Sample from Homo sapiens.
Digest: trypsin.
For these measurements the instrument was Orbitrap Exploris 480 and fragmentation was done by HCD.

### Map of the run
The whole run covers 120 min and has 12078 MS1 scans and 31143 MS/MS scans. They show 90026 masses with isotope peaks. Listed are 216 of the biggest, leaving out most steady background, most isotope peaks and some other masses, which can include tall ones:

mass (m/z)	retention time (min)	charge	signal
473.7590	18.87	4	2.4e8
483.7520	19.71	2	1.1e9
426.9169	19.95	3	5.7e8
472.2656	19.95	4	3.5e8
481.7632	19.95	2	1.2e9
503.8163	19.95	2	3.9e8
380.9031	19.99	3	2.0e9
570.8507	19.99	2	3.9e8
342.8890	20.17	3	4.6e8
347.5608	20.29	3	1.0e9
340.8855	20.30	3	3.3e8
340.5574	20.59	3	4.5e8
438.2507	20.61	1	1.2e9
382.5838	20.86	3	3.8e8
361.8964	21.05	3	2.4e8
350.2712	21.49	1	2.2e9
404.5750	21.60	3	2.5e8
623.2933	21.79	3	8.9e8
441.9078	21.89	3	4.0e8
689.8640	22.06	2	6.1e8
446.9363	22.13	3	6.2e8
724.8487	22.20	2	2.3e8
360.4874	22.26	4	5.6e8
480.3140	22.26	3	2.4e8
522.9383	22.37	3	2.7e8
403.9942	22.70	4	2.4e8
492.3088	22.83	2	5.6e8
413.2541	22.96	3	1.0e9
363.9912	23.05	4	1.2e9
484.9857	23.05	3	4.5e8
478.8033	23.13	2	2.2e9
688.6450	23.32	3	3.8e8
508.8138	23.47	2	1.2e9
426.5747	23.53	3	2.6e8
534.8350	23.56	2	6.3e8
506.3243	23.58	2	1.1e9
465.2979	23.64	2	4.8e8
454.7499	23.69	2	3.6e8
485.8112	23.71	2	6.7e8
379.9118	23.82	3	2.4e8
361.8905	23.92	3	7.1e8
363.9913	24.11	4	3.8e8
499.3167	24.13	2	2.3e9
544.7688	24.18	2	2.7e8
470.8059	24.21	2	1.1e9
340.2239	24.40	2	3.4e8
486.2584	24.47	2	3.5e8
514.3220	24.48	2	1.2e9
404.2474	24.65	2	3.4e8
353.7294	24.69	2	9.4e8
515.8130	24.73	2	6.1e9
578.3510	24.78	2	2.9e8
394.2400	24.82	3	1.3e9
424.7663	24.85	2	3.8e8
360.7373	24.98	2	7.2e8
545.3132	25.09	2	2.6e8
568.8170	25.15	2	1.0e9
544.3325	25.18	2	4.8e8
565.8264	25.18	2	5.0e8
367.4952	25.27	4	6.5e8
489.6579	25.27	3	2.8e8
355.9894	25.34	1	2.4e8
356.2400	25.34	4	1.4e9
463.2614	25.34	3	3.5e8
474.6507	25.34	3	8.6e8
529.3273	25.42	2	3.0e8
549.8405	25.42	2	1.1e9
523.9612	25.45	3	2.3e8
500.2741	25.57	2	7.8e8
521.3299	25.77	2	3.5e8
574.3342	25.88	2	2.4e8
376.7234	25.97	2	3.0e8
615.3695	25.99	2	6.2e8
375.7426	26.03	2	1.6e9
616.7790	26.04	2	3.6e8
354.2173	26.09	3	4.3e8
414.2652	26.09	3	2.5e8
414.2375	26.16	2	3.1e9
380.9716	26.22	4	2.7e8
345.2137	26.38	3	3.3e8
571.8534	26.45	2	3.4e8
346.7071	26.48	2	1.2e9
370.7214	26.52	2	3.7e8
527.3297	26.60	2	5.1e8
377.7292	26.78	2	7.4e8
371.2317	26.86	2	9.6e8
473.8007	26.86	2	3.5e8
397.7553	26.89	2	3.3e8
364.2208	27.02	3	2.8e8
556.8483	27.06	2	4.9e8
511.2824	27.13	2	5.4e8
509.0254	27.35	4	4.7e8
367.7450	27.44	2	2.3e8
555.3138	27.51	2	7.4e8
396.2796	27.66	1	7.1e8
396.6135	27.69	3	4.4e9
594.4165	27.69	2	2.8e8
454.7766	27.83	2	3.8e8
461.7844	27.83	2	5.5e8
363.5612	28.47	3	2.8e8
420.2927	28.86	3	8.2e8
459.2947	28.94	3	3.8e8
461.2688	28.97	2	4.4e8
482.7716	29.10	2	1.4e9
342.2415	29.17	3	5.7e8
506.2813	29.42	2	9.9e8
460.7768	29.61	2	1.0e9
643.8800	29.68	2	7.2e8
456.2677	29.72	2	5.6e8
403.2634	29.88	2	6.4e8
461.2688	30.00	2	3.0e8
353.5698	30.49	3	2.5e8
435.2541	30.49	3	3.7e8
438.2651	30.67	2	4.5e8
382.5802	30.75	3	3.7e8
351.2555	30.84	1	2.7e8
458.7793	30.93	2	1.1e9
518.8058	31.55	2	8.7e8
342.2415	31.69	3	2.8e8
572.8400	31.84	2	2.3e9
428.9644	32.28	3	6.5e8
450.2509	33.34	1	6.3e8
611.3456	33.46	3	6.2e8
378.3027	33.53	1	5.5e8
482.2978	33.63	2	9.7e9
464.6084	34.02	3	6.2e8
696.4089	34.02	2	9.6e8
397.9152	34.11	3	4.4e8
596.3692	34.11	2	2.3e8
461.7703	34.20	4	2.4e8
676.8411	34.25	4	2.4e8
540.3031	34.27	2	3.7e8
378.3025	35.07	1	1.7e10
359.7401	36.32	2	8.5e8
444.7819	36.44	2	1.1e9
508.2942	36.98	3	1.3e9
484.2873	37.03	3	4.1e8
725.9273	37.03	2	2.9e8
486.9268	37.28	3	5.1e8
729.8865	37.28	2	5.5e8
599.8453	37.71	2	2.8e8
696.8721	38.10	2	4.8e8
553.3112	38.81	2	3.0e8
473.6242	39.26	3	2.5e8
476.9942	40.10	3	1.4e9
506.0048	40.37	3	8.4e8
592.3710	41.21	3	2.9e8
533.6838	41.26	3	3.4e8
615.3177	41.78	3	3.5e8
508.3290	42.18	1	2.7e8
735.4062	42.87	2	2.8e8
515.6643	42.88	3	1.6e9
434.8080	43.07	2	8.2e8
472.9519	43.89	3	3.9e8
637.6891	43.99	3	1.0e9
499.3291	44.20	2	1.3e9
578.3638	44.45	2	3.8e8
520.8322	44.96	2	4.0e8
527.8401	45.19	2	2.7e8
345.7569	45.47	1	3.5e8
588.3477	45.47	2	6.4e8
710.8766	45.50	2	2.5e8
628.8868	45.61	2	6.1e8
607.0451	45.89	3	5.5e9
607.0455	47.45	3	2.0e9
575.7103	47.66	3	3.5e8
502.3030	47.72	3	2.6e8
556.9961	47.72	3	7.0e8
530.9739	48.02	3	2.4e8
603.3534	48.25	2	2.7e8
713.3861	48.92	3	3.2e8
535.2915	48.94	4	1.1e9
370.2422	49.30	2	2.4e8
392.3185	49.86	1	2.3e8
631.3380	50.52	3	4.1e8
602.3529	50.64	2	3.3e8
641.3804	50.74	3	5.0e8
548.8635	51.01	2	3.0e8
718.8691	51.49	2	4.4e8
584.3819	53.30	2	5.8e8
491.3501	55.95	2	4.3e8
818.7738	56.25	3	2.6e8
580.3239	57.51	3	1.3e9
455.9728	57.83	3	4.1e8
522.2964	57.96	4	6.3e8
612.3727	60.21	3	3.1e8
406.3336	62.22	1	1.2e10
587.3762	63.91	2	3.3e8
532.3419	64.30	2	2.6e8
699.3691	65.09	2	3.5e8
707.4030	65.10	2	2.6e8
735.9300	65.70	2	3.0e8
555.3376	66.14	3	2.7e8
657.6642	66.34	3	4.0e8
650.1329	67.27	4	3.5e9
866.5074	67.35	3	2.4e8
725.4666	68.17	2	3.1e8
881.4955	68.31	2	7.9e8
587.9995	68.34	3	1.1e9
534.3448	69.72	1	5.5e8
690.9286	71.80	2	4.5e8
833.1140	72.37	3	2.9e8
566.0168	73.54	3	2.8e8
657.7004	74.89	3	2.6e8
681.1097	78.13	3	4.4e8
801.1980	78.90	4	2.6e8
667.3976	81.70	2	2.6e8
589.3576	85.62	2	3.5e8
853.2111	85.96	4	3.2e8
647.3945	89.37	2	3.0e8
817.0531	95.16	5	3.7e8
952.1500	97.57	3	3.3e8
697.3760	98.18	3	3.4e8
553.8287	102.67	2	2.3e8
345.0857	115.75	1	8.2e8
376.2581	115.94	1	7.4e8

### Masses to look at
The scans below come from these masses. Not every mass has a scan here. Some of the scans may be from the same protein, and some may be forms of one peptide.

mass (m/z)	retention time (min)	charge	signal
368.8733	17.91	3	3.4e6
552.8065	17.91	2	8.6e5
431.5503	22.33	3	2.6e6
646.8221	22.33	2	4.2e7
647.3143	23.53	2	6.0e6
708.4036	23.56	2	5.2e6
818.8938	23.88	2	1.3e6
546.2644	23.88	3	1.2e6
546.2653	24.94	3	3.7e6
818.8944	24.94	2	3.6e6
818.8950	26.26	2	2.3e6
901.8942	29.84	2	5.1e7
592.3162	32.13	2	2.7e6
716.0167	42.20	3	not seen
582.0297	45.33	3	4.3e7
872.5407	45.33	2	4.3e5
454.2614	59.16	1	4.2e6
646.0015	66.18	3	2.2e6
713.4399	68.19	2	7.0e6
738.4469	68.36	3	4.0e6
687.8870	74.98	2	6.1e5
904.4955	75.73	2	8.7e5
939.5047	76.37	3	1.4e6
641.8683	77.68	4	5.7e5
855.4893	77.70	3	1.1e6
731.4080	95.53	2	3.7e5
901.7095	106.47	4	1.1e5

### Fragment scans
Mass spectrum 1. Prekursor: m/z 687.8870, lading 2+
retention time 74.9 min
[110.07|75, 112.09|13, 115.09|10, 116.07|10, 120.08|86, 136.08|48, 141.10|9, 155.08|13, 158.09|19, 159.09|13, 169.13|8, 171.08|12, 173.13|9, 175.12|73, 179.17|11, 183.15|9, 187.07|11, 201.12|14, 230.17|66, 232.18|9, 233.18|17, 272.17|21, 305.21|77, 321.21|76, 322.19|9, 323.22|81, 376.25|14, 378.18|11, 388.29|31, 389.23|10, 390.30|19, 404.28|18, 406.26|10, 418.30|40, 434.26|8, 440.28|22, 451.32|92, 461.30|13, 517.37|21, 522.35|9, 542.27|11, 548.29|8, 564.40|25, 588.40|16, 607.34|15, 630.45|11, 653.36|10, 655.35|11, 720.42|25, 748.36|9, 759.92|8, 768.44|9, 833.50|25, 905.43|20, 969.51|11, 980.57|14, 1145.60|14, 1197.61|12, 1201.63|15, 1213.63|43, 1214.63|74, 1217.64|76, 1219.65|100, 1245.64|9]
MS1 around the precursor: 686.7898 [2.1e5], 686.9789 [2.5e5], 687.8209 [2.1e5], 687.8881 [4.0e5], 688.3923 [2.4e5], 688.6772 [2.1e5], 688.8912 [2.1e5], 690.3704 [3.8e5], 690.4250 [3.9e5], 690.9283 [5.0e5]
Peaks accounted for:
* 175.12 = y1
* 542.27 = y4
* 655.35 = y5
* 768.44 = y6
* 969.51 = y8
* 406.26 = b1
* 607.34 = b3
* 720.42 = b4
* 833.50 = b5
* 980.57 = b6
* 158.09 = y1-NH3
* 378.18 = y3-NH3
* 112.09 = immonium R-NH3
* 120.08 = immonium F
* 136.08 = immonium Y
* 305.21 = intact tag
Possible peptides:
* [TMTpro]-TNSILFYGR (0.99)

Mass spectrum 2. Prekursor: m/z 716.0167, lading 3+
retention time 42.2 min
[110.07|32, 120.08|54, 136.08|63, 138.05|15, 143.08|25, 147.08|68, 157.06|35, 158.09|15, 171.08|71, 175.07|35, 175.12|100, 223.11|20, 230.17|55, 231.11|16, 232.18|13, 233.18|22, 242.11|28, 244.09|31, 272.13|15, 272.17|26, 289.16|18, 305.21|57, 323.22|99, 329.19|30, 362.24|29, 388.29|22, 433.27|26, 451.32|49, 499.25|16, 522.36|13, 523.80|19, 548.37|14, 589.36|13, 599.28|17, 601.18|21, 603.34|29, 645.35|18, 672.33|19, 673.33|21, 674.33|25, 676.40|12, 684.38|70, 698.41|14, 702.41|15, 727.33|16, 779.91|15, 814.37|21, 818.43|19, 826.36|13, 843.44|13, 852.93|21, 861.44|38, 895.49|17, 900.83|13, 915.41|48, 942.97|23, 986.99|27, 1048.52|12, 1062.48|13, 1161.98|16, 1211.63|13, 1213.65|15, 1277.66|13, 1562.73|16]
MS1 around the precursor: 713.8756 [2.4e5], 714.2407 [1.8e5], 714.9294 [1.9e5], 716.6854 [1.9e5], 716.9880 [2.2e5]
Peaks accounted for: nothing assigned
Possible peptides: no peptide assigned

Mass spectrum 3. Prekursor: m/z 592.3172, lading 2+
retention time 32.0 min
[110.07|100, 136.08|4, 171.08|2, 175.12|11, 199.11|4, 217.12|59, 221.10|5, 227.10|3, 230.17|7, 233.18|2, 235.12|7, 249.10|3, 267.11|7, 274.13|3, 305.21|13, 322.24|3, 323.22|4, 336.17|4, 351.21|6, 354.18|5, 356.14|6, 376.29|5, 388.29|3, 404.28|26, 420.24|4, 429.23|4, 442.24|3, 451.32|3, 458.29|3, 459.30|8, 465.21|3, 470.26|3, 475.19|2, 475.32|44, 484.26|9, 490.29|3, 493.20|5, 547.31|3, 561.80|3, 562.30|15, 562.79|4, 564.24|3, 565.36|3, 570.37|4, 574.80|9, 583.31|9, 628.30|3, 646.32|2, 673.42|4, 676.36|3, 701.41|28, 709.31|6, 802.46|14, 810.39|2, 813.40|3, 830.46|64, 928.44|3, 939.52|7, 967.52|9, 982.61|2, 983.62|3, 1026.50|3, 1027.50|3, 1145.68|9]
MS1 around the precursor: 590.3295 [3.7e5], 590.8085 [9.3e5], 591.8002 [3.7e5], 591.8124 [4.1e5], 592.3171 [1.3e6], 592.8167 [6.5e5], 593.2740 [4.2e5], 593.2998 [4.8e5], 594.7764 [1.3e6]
Peaks accounted for:
* 217.12 = y2
* 354.18 = y3
* 709.31 = y6
* 404.28 = b1
* 475.32 = b2
* 701.41 = b4
* 830.46 = b5
* 967.52 = b6
* 484.26 = b6(2+)
* 199.11 = y2-H2O
* 336.17 = y3-H2O
* 465.21 = y4-H2O
* 376.29 = a1
* 673.42 = a4
* 802.46 = a5
* 939.52 = a6
* 583.31 = precursor-H2O(2+)
* 227.10 = internal PE
* 235.12 = internal HP
* 249.10 = internal EH-H2O
* 267.11 = internal EH
* 356.14 = internal PEE
* 493.20 = internal PEEH
* 110.07 = immonium H
* 305.21 = intact tag
Possible peptides:
* [TMTpro]-VAPEEHPT (0.95)

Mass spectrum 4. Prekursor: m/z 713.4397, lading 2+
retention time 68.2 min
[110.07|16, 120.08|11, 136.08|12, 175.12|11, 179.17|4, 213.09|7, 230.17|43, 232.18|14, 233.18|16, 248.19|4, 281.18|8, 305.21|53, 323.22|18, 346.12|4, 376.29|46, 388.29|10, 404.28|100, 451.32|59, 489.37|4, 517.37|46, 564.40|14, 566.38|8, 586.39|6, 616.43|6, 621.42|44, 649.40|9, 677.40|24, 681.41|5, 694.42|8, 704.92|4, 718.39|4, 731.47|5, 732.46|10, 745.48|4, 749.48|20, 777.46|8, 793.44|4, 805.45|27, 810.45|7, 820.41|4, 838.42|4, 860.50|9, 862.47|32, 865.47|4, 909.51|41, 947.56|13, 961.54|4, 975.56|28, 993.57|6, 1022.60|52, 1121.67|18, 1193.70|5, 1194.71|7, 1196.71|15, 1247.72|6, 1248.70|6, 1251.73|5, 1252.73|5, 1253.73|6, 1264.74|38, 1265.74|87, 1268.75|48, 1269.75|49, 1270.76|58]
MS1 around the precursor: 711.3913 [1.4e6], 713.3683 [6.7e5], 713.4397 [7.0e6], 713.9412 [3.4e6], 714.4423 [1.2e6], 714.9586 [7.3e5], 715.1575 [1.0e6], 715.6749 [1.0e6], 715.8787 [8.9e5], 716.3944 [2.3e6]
Peaks accounted for:
* 451.32 = y1
* 564.40 = y2
* 621.42 = y3
* 749.48 = y4
* 909.51 = y5
* 1022.60 = y6
* 404.28 = b1
* 517.37 = b2
* 677.40 = b3
* 805.45 = b4
* 862.47 = b5
* 975.56 = b6
* 731.47 = y4-H2O
* 732.46 = y4-NH3
* 376.29 = a1
* 489.37 = a2
* 649.40 = a3
* 777.46 = a4
* 947.56 = a6
* 704.92 = precursor-NH3(2+)
* 346.12 = internal C[Carbamidomethyl]QG
* 305.21 = intact tag
Possible peptides:
* [TMTpro]-VLC[Carbamidomethyl]QGLK[TMTpro] (0.99)

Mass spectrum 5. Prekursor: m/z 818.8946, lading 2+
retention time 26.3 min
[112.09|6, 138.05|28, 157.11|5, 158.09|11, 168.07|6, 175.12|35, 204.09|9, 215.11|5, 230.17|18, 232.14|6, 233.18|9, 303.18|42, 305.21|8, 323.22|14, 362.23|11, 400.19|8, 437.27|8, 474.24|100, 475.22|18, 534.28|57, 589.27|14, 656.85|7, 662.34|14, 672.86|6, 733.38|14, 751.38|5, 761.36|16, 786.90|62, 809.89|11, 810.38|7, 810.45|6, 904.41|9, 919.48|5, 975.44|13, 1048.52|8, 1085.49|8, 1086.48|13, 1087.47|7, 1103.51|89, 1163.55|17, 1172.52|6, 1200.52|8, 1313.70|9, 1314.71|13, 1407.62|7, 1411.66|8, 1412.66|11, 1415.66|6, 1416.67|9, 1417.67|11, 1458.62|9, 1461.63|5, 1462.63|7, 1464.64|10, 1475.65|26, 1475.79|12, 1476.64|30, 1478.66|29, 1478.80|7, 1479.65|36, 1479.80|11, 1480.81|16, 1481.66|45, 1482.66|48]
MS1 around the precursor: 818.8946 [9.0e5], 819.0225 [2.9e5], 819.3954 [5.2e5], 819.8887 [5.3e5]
Peaks accounted for:
* 175.12 = y1
* 232.14 = y2
* 303.18 = y3
* 474.24 = y5
* 589.27 = y6
* 904.41 = y9
* 975.44 = y10
* 1103.51 = y11
* 362.23 = b1
* 534.28 = b3
* 662.34 = b4
* 733.38 = b5
* 919.48 = b7
* 1048.52 = b8
* 1163.55 = b9
* 157.11 = y1-H2O
* 158.09 = y1-NH3
* 215.11 = y2-NH3
* 400.19 = y4-NH3
* 1085.49 = y11-H2O
* 1086.48 = y11-NH3
* 1200.52 = y12-H2O
* 809.89 = precursor-H2O(2+)
* 810.38 = precursor-NH3(2+)
* 112.09 = immonium R-NH3
* 305.21 = intact tag
Possible peptides:
* [TMTpro]-GGN[Deamidated]QASVEN[Deamidated]GNAGR (0.98)

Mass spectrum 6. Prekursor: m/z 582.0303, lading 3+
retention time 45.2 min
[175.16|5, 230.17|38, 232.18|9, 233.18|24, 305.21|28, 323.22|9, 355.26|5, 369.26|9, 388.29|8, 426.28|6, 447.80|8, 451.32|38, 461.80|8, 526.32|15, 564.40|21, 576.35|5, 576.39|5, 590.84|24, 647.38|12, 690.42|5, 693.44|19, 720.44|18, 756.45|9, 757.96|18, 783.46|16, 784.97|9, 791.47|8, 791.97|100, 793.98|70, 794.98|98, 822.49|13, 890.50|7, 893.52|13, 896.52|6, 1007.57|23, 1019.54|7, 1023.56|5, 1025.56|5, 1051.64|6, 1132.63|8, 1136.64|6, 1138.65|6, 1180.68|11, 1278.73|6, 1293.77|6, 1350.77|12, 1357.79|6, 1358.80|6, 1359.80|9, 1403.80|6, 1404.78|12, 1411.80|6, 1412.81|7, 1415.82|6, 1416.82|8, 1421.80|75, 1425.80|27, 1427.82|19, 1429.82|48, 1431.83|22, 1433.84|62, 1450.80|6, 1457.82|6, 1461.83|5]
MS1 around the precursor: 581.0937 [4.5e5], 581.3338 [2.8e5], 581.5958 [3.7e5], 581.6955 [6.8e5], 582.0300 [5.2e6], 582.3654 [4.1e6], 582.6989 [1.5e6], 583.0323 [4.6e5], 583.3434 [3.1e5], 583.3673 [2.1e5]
Peaks accounted for:
* 451.32 = y1
* 564.40 = y2
* 693.44 = y3
* 822.49 = y4
* 893.52 = y5
* 1007.57 = y6
* 369.26 = b1(2+)
* 426.28 = b2(2+)
* 461.80 = b3(2+)
* 1051.64 = b4
* 526.32 = b4(2+)
* 1180.68 = b5
* 590.84 = b5(2+)
* 1293.77 = b6
* 647.38 = b6(2+)
* 305.21 = intact tag
Possible peptides:
* [TMTpro]-K[TMTpro]NAEELK[TMTpro] (0.99)

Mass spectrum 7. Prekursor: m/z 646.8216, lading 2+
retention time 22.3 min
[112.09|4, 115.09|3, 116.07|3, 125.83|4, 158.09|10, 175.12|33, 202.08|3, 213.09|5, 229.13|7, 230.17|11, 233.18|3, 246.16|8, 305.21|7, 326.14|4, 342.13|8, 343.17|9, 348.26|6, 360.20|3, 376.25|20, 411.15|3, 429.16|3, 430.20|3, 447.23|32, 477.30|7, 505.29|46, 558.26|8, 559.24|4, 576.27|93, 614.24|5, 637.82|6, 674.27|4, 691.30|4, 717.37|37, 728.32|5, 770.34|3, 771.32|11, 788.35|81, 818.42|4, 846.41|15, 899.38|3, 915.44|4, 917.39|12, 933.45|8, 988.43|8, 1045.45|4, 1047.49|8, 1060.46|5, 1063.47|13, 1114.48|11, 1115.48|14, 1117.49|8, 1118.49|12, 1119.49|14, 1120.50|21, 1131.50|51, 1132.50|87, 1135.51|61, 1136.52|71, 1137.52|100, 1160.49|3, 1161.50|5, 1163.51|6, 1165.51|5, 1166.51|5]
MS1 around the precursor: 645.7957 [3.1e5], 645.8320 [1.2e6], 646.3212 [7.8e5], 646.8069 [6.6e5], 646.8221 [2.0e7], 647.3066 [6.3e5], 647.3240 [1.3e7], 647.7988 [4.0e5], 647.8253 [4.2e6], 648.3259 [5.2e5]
Peaks accounted for:
* 175.12 = y1
* 246.16 = y2
* 360.20 = y3
* 447.23 = y4
* 576.27 = y5
* 691.30 = y6
* 788.35 = y7
* 917.39 = y8
* 376.25 = b1
* 505.29 = b2
* 717.37 = b4
* 846.41 = b5
* 933.45 = b6
* 1047.49 = b7
* 158.09 = y1-NH3
* 229.13 = y2-NH3
* 343.17 = y3-NH3
* 430.20 = y4-NH3
* 558.26 = y5-H2O
* 559.24 = y5-NH3
* 674.27 = y6-NH3
* 770.34 = y7-H2O
* 771.32 = y7-NH3
* 899.38 = y8-H2O
* 915.44 = b6-H2O
* 348.26 = a1
* 477.30 = a2
* 818.42 = a5
* 637.82 = precursor-H2O(2+)
* 202.08 = internal SN
* 213.09 = internal PD
* 342.13 = internal EPD
* 429.16 = internal PDES
* 614.24 = internal PDESNA
* 112.09 = immonium R-NH3
* 305.21 = intact tag
Possible peptides:
* [TMTpro]-AEPDESNAR (0.99)

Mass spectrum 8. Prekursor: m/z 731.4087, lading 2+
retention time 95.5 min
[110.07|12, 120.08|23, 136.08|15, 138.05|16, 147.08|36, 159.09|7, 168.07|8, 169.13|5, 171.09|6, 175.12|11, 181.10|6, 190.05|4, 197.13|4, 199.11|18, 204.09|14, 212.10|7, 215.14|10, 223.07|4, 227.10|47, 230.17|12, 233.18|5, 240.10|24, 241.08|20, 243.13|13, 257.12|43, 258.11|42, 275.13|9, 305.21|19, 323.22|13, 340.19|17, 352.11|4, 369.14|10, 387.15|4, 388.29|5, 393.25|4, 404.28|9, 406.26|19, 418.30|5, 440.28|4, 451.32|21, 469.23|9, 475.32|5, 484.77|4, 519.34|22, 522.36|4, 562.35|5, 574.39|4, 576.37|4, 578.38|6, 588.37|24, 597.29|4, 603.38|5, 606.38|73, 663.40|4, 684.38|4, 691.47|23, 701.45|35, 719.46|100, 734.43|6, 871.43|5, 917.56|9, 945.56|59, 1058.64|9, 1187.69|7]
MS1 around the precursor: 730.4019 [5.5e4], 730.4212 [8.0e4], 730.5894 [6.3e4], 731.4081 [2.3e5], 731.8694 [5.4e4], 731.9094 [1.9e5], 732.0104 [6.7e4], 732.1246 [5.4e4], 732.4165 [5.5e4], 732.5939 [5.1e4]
Peaks accounted for:
* 147.08 = y1
* 275.13 = y2
* 406.26 = b1
* 519.34 = b2
* 606.38 = b3
* 719.46 = b4
* 945.56 = b6
* 1058.64 = b7
* 1187.69 = b8
* 257.12 = y2-H2O
* 258.11 = y2-NH3
* 387.15 = y3-NH3
* 588.37 = b3-H2O
* 701.45 = b4-H2O
* 578.38 = a3
* 691.47 = a4
* 917.56 = a6
* 199.11 = internal PE-CO
* 215.14 = internal EL-CO
* 227.10 = internal PE
* 243.13 = internal EL
* 340.19 = internal LPE
* 469.23 = internal PELE
* 597.29 = internal PELEQ
* 305.21 = intact tag
Possible peptides:
* [TMTpro]-TLSLPELEQQ (0.99)

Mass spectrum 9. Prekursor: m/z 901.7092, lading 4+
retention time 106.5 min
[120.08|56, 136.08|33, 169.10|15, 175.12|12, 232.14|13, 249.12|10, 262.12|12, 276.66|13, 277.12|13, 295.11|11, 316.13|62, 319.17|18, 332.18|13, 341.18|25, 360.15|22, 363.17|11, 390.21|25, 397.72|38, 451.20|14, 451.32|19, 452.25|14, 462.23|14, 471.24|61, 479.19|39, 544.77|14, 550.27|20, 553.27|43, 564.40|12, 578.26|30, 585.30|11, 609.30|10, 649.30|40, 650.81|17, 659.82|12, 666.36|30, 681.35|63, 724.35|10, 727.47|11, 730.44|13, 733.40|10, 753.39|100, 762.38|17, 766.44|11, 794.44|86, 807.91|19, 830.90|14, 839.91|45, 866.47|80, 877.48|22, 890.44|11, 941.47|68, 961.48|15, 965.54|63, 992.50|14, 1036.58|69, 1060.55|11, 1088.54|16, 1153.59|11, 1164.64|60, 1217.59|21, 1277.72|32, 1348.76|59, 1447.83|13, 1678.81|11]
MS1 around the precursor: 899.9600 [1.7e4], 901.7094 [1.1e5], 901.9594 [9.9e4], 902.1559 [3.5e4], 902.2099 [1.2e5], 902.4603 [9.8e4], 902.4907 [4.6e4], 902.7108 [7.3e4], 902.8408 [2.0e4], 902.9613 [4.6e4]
Peaks accounted for:
* 175.12 = y1
* 232.14 = y2
* 319.17 = y3
* 390.21 = y4
* 553.27 = y5
* 666.36 = y6
* 753.39 = y7
* 866.47 = y8
* 965.54 = y9
* 1036.58 = y10
* 1164.64 = y11
* 1277.72 = y12
* 1348.76 = y13
* 1447.83 = y14
* 941.47 = b5
* 1088.54 = b6
* 1217.59 = b7
* 1678.81 = b11
* 1060.55 = a6
* 169.10 = internal PA
* 249.12 = internal TF
* 262.12 = internal FN
* 277.12 = internal FE
* 316.13 = internal PAM[Oxidation]
* 363.17 = internal TFN
* 462.23 = internal TFNV
* 479.19 = internal PAM[Oxidation]Y
* 578.26 = internal PAM[Oxidation]YV
* 649.30 = internal PAM[Oxidation]YVA
* 120.08 = immonium F
* 136.08 = immonium Y
Possible peptides:
* [TMTpro]-M[Dioxidation]TQIMFETFNVPAM[Oxidation]YVAIQAVLSLYASGR (0.45)
* [TMTpro]-M[Dioxidation]TQIMFETFNVP[Oxidation]AMYVAIQAVLSLYASGR (0.20)
* [TMTpro]-MTQIM[Dioxidation]FETFNVPAM[Oxidation]YVAIQAVLSLYASGR (0.20)
The site of the modification is ambiguous.

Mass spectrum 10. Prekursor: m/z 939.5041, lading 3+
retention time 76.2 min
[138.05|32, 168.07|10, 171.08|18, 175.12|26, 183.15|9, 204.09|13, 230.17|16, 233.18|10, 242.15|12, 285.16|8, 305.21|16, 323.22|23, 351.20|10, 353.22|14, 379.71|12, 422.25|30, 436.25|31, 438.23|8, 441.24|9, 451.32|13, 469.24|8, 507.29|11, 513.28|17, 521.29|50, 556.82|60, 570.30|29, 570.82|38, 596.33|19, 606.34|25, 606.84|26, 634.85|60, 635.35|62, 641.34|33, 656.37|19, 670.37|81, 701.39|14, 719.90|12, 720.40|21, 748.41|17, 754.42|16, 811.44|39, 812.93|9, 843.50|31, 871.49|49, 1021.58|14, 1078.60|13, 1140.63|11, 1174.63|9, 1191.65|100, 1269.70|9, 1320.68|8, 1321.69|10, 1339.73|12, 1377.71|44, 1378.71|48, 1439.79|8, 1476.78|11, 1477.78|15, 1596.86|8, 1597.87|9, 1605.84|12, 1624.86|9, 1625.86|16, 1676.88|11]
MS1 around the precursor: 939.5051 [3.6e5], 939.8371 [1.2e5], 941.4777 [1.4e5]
Peaks accounted for: nothing assigned
Possible peptides: unassigned

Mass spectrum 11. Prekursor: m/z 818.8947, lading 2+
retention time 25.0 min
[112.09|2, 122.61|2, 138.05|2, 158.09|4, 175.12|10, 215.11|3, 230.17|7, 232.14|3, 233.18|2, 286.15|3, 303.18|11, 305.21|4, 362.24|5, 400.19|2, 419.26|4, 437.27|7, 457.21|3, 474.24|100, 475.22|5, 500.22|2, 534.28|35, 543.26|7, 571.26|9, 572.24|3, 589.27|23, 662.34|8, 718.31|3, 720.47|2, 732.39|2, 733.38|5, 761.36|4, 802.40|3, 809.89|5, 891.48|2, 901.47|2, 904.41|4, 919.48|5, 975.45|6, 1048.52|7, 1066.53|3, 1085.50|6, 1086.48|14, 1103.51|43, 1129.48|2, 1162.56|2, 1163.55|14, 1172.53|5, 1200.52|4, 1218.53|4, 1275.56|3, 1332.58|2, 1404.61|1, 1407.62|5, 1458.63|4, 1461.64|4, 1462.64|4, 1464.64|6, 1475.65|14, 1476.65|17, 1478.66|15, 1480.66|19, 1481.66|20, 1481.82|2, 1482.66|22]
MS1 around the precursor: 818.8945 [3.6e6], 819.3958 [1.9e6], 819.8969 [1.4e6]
Same precursor as scan 5. Shared peaks include scan 5's y1, y2, y3, y5, y6, y9, y10 and y11.
Peaks accounted for:
* 175.12 = y1
* 232.14 = y2
* 303.18 = y3
* 474.24 = y5
* 589.27 = y6
* 718.31 = y7
* 904.41 = y9
* 975.45 = y10
* 1103.51 = y11
* 1218.53 = y12
* 1275.56 = y13
* 362.24 = b1
* 419.26 = b2
* 534.28 = b3
* 662.34 = b4
* 733.38 = b5
* 919.48 = b7
* 1048.52 = b8
* 1163.55 = b9
* 158.09 = y1-NH3
* 215.11 = y2-NH3
* 286.15 = y3-NH3
* 400.19 = y4-NH3
* 457.21 = y5-NH3
* 572.24 = y6-NH3
* 1085.50 = y11-H2O
* 1086.48 = y11-NH3
* 1200.52 = y12-H2O
* 802.40 = b6-H2O
* 901.47 = b7-H2O
* 891.48 = a7
* 809.89 = precursor-H2O(2+)
* 112.09 = immonium R-NH3
* 305.21 = intact tag
Possible peptides:
* [TMTpro]-GGN[Deamidated]QASVEN[Deamidated]GNAGR (0.99)

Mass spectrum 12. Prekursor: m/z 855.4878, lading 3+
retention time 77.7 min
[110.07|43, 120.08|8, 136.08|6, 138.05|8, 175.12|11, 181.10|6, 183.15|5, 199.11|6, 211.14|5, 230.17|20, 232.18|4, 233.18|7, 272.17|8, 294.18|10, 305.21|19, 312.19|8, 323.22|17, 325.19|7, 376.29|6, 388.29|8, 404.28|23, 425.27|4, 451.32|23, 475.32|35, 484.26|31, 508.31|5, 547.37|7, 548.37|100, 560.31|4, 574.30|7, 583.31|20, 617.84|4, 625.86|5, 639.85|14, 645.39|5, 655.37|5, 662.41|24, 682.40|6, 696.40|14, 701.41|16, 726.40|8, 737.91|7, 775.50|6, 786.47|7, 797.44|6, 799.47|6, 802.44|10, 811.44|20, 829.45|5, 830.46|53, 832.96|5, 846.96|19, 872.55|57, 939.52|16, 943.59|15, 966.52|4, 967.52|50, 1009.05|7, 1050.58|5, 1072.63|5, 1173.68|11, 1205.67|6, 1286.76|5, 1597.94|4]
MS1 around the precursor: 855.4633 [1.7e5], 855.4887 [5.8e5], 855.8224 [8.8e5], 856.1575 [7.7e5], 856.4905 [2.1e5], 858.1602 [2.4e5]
Relative to scan 3, this peptide measures about 1380.82 Da heavier. Recurring here: that scan's b1, b2, b4, b5, b6 and b6(2+). Moved by the same mass: that scan's y2 to 1597.94 (y12 here).
Peaks accounted for:
* 451.32 = y1
* 548.37 = y2
* 662.41 = y3
* 775.50 = y4
* 872.55 = y5
* 943.59 = y6
* 1072.63 = y7
* 1173.68 = y8
* 1286.76 = y9
* 1597.94 = y12
* 799.47 = y12(2+)
* 404.28 = b1
* 475.32 = b2
* 701.41 = b4
* 830.46 = b5
* 967.52 = b6
* 484.26 = b6(2+)
* 583.31 = b8(2+)
* 639.85 = b9(2+)
* 696.40 = b10(2+)
* 811.44 = b12(2+)
* 846.96 = b13(2+)
* 1009.05 = b16(2+)
* 645.39 = y3-NH3
* 574.30 = b8-H2O(2+)
* 737.91 = b11-H2O(2+)
* 802.44 = b12-H2O(2+)
* 376.29 = a1
* 939.52 = a6
* 181.10 = internal PT-H2O
* 183.15 = internal PL-CO
* 199.11 = internal PT
* 211.14 = internal PL
* 294.18 = internal PTL-H2O
* 312.19 = internal PTL
* 325.19 = internal PLN
* 425.27 = internal PTLL
* 655.37 = internal PTLLTE
* 110.07 = immonium H
* 305.21 = intact tag
Possible peptides:
* [TMTpro]-VAPEEHPTLLTEAPLNPK[TMTpro] (0.99)

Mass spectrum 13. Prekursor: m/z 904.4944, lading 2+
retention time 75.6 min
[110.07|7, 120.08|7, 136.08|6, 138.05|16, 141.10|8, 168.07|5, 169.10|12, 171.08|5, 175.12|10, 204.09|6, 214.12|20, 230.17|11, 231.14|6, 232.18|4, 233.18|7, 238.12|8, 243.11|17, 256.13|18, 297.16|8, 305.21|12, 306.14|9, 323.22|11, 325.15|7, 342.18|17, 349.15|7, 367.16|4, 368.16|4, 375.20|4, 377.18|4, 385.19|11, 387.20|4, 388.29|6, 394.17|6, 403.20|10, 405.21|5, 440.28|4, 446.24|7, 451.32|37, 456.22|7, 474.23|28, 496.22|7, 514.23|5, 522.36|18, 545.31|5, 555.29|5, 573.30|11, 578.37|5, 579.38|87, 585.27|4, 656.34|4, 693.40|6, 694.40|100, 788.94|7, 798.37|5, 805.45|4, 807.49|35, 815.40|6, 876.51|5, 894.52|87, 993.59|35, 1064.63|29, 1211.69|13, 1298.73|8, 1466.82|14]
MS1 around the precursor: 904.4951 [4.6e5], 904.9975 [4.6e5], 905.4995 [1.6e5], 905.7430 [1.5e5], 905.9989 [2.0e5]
Peaks accounted for: nothing assigned
Possible peptides: none found

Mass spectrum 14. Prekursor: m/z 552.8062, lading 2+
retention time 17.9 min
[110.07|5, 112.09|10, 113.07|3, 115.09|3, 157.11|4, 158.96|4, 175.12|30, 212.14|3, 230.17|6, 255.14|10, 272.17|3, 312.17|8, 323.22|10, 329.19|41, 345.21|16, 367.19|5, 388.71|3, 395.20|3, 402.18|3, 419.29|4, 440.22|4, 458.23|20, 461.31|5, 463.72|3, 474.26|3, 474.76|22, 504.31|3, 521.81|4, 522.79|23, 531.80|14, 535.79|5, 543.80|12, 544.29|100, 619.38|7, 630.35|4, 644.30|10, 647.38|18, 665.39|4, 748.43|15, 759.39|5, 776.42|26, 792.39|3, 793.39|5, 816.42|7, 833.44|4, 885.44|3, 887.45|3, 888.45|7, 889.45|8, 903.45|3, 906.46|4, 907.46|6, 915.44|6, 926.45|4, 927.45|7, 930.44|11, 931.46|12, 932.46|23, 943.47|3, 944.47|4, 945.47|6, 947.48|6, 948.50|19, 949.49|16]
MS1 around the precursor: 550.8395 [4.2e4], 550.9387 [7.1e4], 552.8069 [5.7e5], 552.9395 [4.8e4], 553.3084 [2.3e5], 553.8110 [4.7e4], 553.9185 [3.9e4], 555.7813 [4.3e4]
Peaks accounted for:
* 175.12 = y1
* 272.17 = y2
* 329.19 = y3
* 458.23 = y4
* 644.30 = y6
* 461.31 = b1
* 647.38 = b3
* 776.42 = b4
* 388.71 = b4(2+)
* 833.44 = b5
* 157.11 = y1-H2O
* 255.14 = y2-NH3
* 312.17 = y3-NH3
* 440.22 = y4-H2O
* 630.35 = b3-NH3
* 759.39 = b4-NH3
* 816.42 = b5-NH3
* 619.38 = a3
* 748.43 = a4
* 543.80 = precursor-H2O(2+)
* 544.29 = precursor-NH3(2+)
* 112.09 = immonium R-NH3
Possible peptides:
* [TMTpro]-RGEEGPR (0.95)

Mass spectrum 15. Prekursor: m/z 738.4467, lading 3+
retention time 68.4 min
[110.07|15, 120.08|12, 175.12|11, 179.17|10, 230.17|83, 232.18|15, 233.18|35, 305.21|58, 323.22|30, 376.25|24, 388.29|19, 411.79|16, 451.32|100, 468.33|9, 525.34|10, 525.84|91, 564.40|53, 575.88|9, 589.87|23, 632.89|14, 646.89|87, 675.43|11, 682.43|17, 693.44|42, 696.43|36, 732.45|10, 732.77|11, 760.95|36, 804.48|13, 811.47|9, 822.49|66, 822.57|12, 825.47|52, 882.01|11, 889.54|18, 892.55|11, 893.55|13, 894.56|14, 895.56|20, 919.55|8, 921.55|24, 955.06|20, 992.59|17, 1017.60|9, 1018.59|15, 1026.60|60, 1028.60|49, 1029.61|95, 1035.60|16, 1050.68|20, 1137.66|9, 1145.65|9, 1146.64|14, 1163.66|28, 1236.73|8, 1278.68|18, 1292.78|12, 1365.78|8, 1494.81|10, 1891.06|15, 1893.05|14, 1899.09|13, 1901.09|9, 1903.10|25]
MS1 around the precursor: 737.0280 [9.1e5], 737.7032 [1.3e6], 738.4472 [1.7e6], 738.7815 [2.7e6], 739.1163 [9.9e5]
Peaks accounted for: nothing assigned
Possible peptides: not identified

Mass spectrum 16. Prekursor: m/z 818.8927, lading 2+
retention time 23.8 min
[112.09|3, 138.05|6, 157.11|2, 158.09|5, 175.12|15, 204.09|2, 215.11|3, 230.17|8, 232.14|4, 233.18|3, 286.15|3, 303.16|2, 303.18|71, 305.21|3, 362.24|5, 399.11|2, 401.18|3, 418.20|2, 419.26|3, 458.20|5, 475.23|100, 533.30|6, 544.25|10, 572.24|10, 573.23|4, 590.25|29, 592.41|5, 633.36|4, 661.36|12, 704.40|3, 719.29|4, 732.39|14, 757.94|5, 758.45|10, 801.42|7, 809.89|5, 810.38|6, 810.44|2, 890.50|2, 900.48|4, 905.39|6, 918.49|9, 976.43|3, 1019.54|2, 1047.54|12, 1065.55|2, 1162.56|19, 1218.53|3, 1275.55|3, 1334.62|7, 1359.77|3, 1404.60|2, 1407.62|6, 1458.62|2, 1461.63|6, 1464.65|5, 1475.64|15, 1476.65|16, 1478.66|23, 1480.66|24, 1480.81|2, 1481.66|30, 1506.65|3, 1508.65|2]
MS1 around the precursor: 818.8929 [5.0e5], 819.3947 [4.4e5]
Same precursor as scan 5, but 2 min earlier. A modification may sit on another residue here, which would move the fragments between the two sites. Shared peaks include that scan's b1, y1, y2 and y3.
Peaks accounted for:
* 175.12 = y1
* 232.14 = y2
* 303.18 = y3
* 418.20 = y4
* 475.23 = y5
* 590.25 = y6
* 719.29 = y7
* 905.39 = y9
* 976.43 = y10
* 1218.53 = y12
* 1275.55 = y13
* 362.24 = b1
* 419.26 = b2
* 533.30 = b3
* 661.36 = b4
* 732.39 = b5
* 918.49 = b7
* 1047.54 = b8
* 1162.56 = b9
* 1334.62 = b11
* 157.11 = y1-H2O
* 158.09 = y1-NH3
* 215.11 = y2-NH3
* 286.15 = y3-NH3
* 401.18 = y4-NH3
* 458.20 = y5-NH3
* 573.23 = y6-NH3
* 900.48 = b7-H2O
* 633.36 = a4
* 704.40 = a5
* 890.50 = a7
* 1019.54 = a8
* 809.89 = precursor-H2O(2+)
* 810.38 = precursor-NH3(2+)
* 112.09 = immonium R-NH3
* 305.21 = intact tag
Possible peptides:
* [TMTpro]-GGNQASVEN[Deamidated]GN[Deamidated]AGR (0.99)

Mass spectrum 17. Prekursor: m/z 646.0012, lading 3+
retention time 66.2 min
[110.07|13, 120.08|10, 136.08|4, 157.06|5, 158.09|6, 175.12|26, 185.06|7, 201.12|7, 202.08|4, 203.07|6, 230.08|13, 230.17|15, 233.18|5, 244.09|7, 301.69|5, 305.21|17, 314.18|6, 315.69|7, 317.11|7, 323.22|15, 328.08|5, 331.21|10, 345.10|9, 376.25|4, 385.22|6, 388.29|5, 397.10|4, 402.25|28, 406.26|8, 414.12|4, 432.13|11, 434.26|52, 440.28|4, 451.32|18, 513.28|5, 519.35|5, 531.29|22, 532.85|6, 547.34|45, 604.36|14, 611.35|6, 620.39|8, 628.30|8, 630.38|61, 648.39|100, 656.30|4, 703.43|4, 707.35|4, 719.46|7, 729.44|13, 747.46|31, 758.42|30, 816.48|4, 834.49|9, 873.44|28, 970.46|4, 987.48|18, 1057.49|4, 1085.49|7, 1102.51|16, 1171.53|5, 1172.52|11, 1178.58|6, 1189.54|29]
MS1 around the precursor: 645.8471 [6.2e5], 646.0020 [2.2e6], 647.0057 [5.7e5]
Peaks accounted for:
* 175.12 = y1
* 331.21 = y3
* 402.25 = y4
* 531.29 = y5
* 758.42 = y7
* 873.44 = y8
* 987.48 = y9
* 1102.51 = y10
* 1189.54 = y11
* 434.26 = b1
* 547.34 = b2
* 648.39 = b3
* 747.46 = b4
* 834.49 = b5
* 1178.58 = b8
* 158.09 = y1-NH3
* 314.18 = y3-NH3
* 385.22 = y4-NH3
* 513.28 = y5-H2O
* 628.30 = y6-NH3
* 970.46 = y9-NH3
* 1085.49 = y10-NH3
* 1171.53 = y11-H2O
* 1172.52 = y11-NH3
* 630.38 = b3-H2O
* 729.44 = b4-H2O
* 816.48 = b5-H2O
* 406.26 = a1
* 519.35 = a2
* 620.39 = a3
* 719.46 = a4
* 185.06 = internal SN[Deamidated]-H2O
* 201.12 = internal TV
* 202.08 = internal N[Deamidated]N-CO
* 203.07 = internal SN[Deamidated]
* 230.08 = internal N[Deamidated]N
* 244.09 = internal NE
* 317.11 = internal SN[Deamidated]N
* 345.10 = internal N[Deamidated]ND
* 432.13 = internal SN[Deamidated]ND
* 305.21 = intact tag
Possible peptides:
* [TMTpro]-ELTVSN[Deamidated]NDINEAGVR (0.95)
* [TMTpro]-ELTVSNN[Deamidated]DINEAGVR (0.05)
The site of the modification is ambiguous.

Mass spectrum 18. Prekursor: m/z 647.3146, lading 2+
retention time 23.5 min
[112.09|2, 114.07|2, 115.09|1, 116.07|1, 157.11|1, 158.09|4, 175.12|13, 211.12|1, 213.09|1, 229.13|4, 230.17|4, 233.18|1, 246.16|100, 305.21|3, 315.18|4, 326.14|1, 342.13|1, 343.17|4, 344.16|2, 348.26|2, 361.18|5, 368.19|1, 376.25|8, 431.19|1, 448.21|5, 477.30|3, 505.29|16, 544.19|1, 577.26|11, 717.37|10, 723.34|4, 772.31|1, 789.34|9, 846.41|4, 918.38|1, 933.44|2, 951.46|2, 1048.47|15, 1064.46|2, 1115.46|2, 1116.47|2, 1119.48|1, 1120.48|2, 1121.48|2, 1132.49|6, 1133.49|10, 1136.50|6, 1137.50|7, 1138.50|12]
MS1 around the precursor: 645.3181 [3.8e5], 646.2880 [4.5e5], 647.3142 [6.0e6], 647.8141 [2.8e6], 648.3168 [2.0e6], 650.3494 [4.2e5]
Against scan 7, this peptide measures about 0.99 Da heavier. Shared peaks include scan 7's b1, b2, b4, b5, b6, y1 and y2. Shifted by that mass: that scan's b7 to 1048.47, y3 to 361.18, y4 to 448.21, y5 to 577.26, y7 to 789.34.
Peaks accounted for:
* 175.12 = y1
* 246.16 = y2
* 361.18 = y3
* 448.21 = y4
* 577.26 = y5
* 789.34 = y7
* 918.38 = y8
* 376.25 = b1
* 505.29 = b2
* 717.37 = b4
* 846.41 = b5
* 933.44 = b6
* 1048.47 = b7
* 157.11 = y1-H2O
* 158.09 = y1-NH3
* 229.13 = y2-NH3
* 343.17 = y3-H2O
* 344.16 = y3-NH3
* 431.19 = y4-NH3
* 772.31 = y7-NH3
* 348.26 = a1
* 477.30 = a2
* 213.09 = internal PD
* 342.13 = internal EPD
* 544.19 = internal PDESN[Deamidated]
* 112.09 = immonium R-NH3
* 305.21 = intact tag
Possible peptides:
* [TMTpro]-AEPDESN[Deamidated]AR (0.99)

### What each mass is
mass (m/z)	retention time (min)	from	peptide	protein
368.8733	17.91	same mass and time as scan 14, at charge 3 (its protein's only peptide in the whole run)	[TMTpro]-RGEEGPR	AGER (rests on one peptide)
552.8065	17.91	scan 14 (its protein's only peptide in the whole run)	[TMTpro]-RGEEGPR	AGER (rests on one peptide)
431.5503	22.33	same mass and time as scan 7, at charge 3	[TMTpro]-AEPDESNAR	UBE2N (or a close relative)
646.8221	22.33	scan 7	[TMTpro]-AEPDESNAR	UBE2N (or a close relative)
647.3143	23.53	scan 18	[TMTpro]-AEPDESN[Deamidated]AR	UBE2N (or a close relative)
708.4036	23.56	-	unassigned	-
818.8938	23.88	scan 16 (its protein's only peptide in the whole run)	[TMTpro]-GGNQASVEN[Deamidated]GN[Deamidated]AGR	SOD3 (rests on one peptide)
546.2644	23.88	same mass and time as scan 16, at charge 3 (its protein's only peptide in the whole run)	[TMTpro]-GGNQASVEN[Deamidated]GN[Deamidated]AGR	SOD3 (rests on one peptide)
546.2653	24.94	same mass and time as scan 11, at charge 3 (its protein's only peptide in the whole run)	[TMTpro]-GGN[Deamidated]QASVEN[Deamidated]GNAGR	SOD3 (rests on one peptide)
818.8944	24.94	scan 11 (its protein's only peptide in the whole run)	[TMTpro]-GGN[Deamidated]QASVEN[Deamidated]GNAGR	SOD3 (rests on one peptide)
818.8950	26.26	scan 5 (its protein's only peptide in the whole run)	[TMTpro]-GGN[Deamidated]QASVEN[Deamidated]GNAGR	SOD3 (rests on one peptide)
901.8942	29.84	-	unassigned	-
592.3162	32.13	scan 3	[TMTpro]-VAPEEHPT	ACTA2 (or a close relative)
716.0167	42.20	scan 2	unassigned	-
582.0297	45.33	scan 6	[TMTpro]-K[TMTpro]NAEELK[TMTpro]	APOA4
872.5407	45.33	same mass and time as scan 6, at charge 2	[TMTpro]-K[TMTpro]NAEELK[TMTpro]	APOA4
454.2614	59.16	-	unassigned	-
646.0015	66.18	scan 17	[TMTpro]-ELTVSN[Deamidated]NDINEAGVR (site uncertain)	RNH1
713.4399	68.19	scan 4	[TMTpro]-VLC[Carbamidomethyl]QGLK[TMTpro]	RNH1
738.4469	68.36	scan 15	unassigned	-
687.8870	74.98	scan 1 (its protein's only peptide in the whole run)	[TMTpro]-TNSILFYGR	SERPINB3 (or a close relative) (rests on one peptide)
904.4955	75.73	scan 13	unassigned	-
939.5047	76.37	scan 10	unassigned	-
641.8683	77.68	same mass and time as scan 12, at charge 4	[TMTpro]-VAPEEHPTLLTEAPLNPK[TMTpro]	ACTA2 (or a close relative)
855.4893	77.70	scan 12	[TMTpro]-VAPEEHPTLLTEAPLNPK[TMTpro]	ACTA2 (or a close relative)
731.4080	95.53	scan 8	[TMTpro]-TLSLPELEQQ	APOA4
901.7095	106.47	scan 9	[TMTpro]-M[Dioxidation]TQIMFETFNVPAM[Oxidation]YVAIQAVLSLYASGR (site uncertain)	ACTA2 (or a close relative)

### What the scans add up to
- Scans 3, 9 and 12: 3 peptides of Actin, aortic smooth muscle (ACTA2, P62736). These scans cover residues 98-115 and 121-149 of its 377 residues. Each could also come from a close relative.
- Scans 4 and 17: 2 peptides of Ribonuclease inhibitor (RNH1, P13489). These scans cover residues 174-195 of its 461 residues.
- Scans 6 and 8: 2 peptides of Apolipoprotein A-IV (APOA4, P06727). These scans cover residues 247-253 and 367-376 of its 396 residues.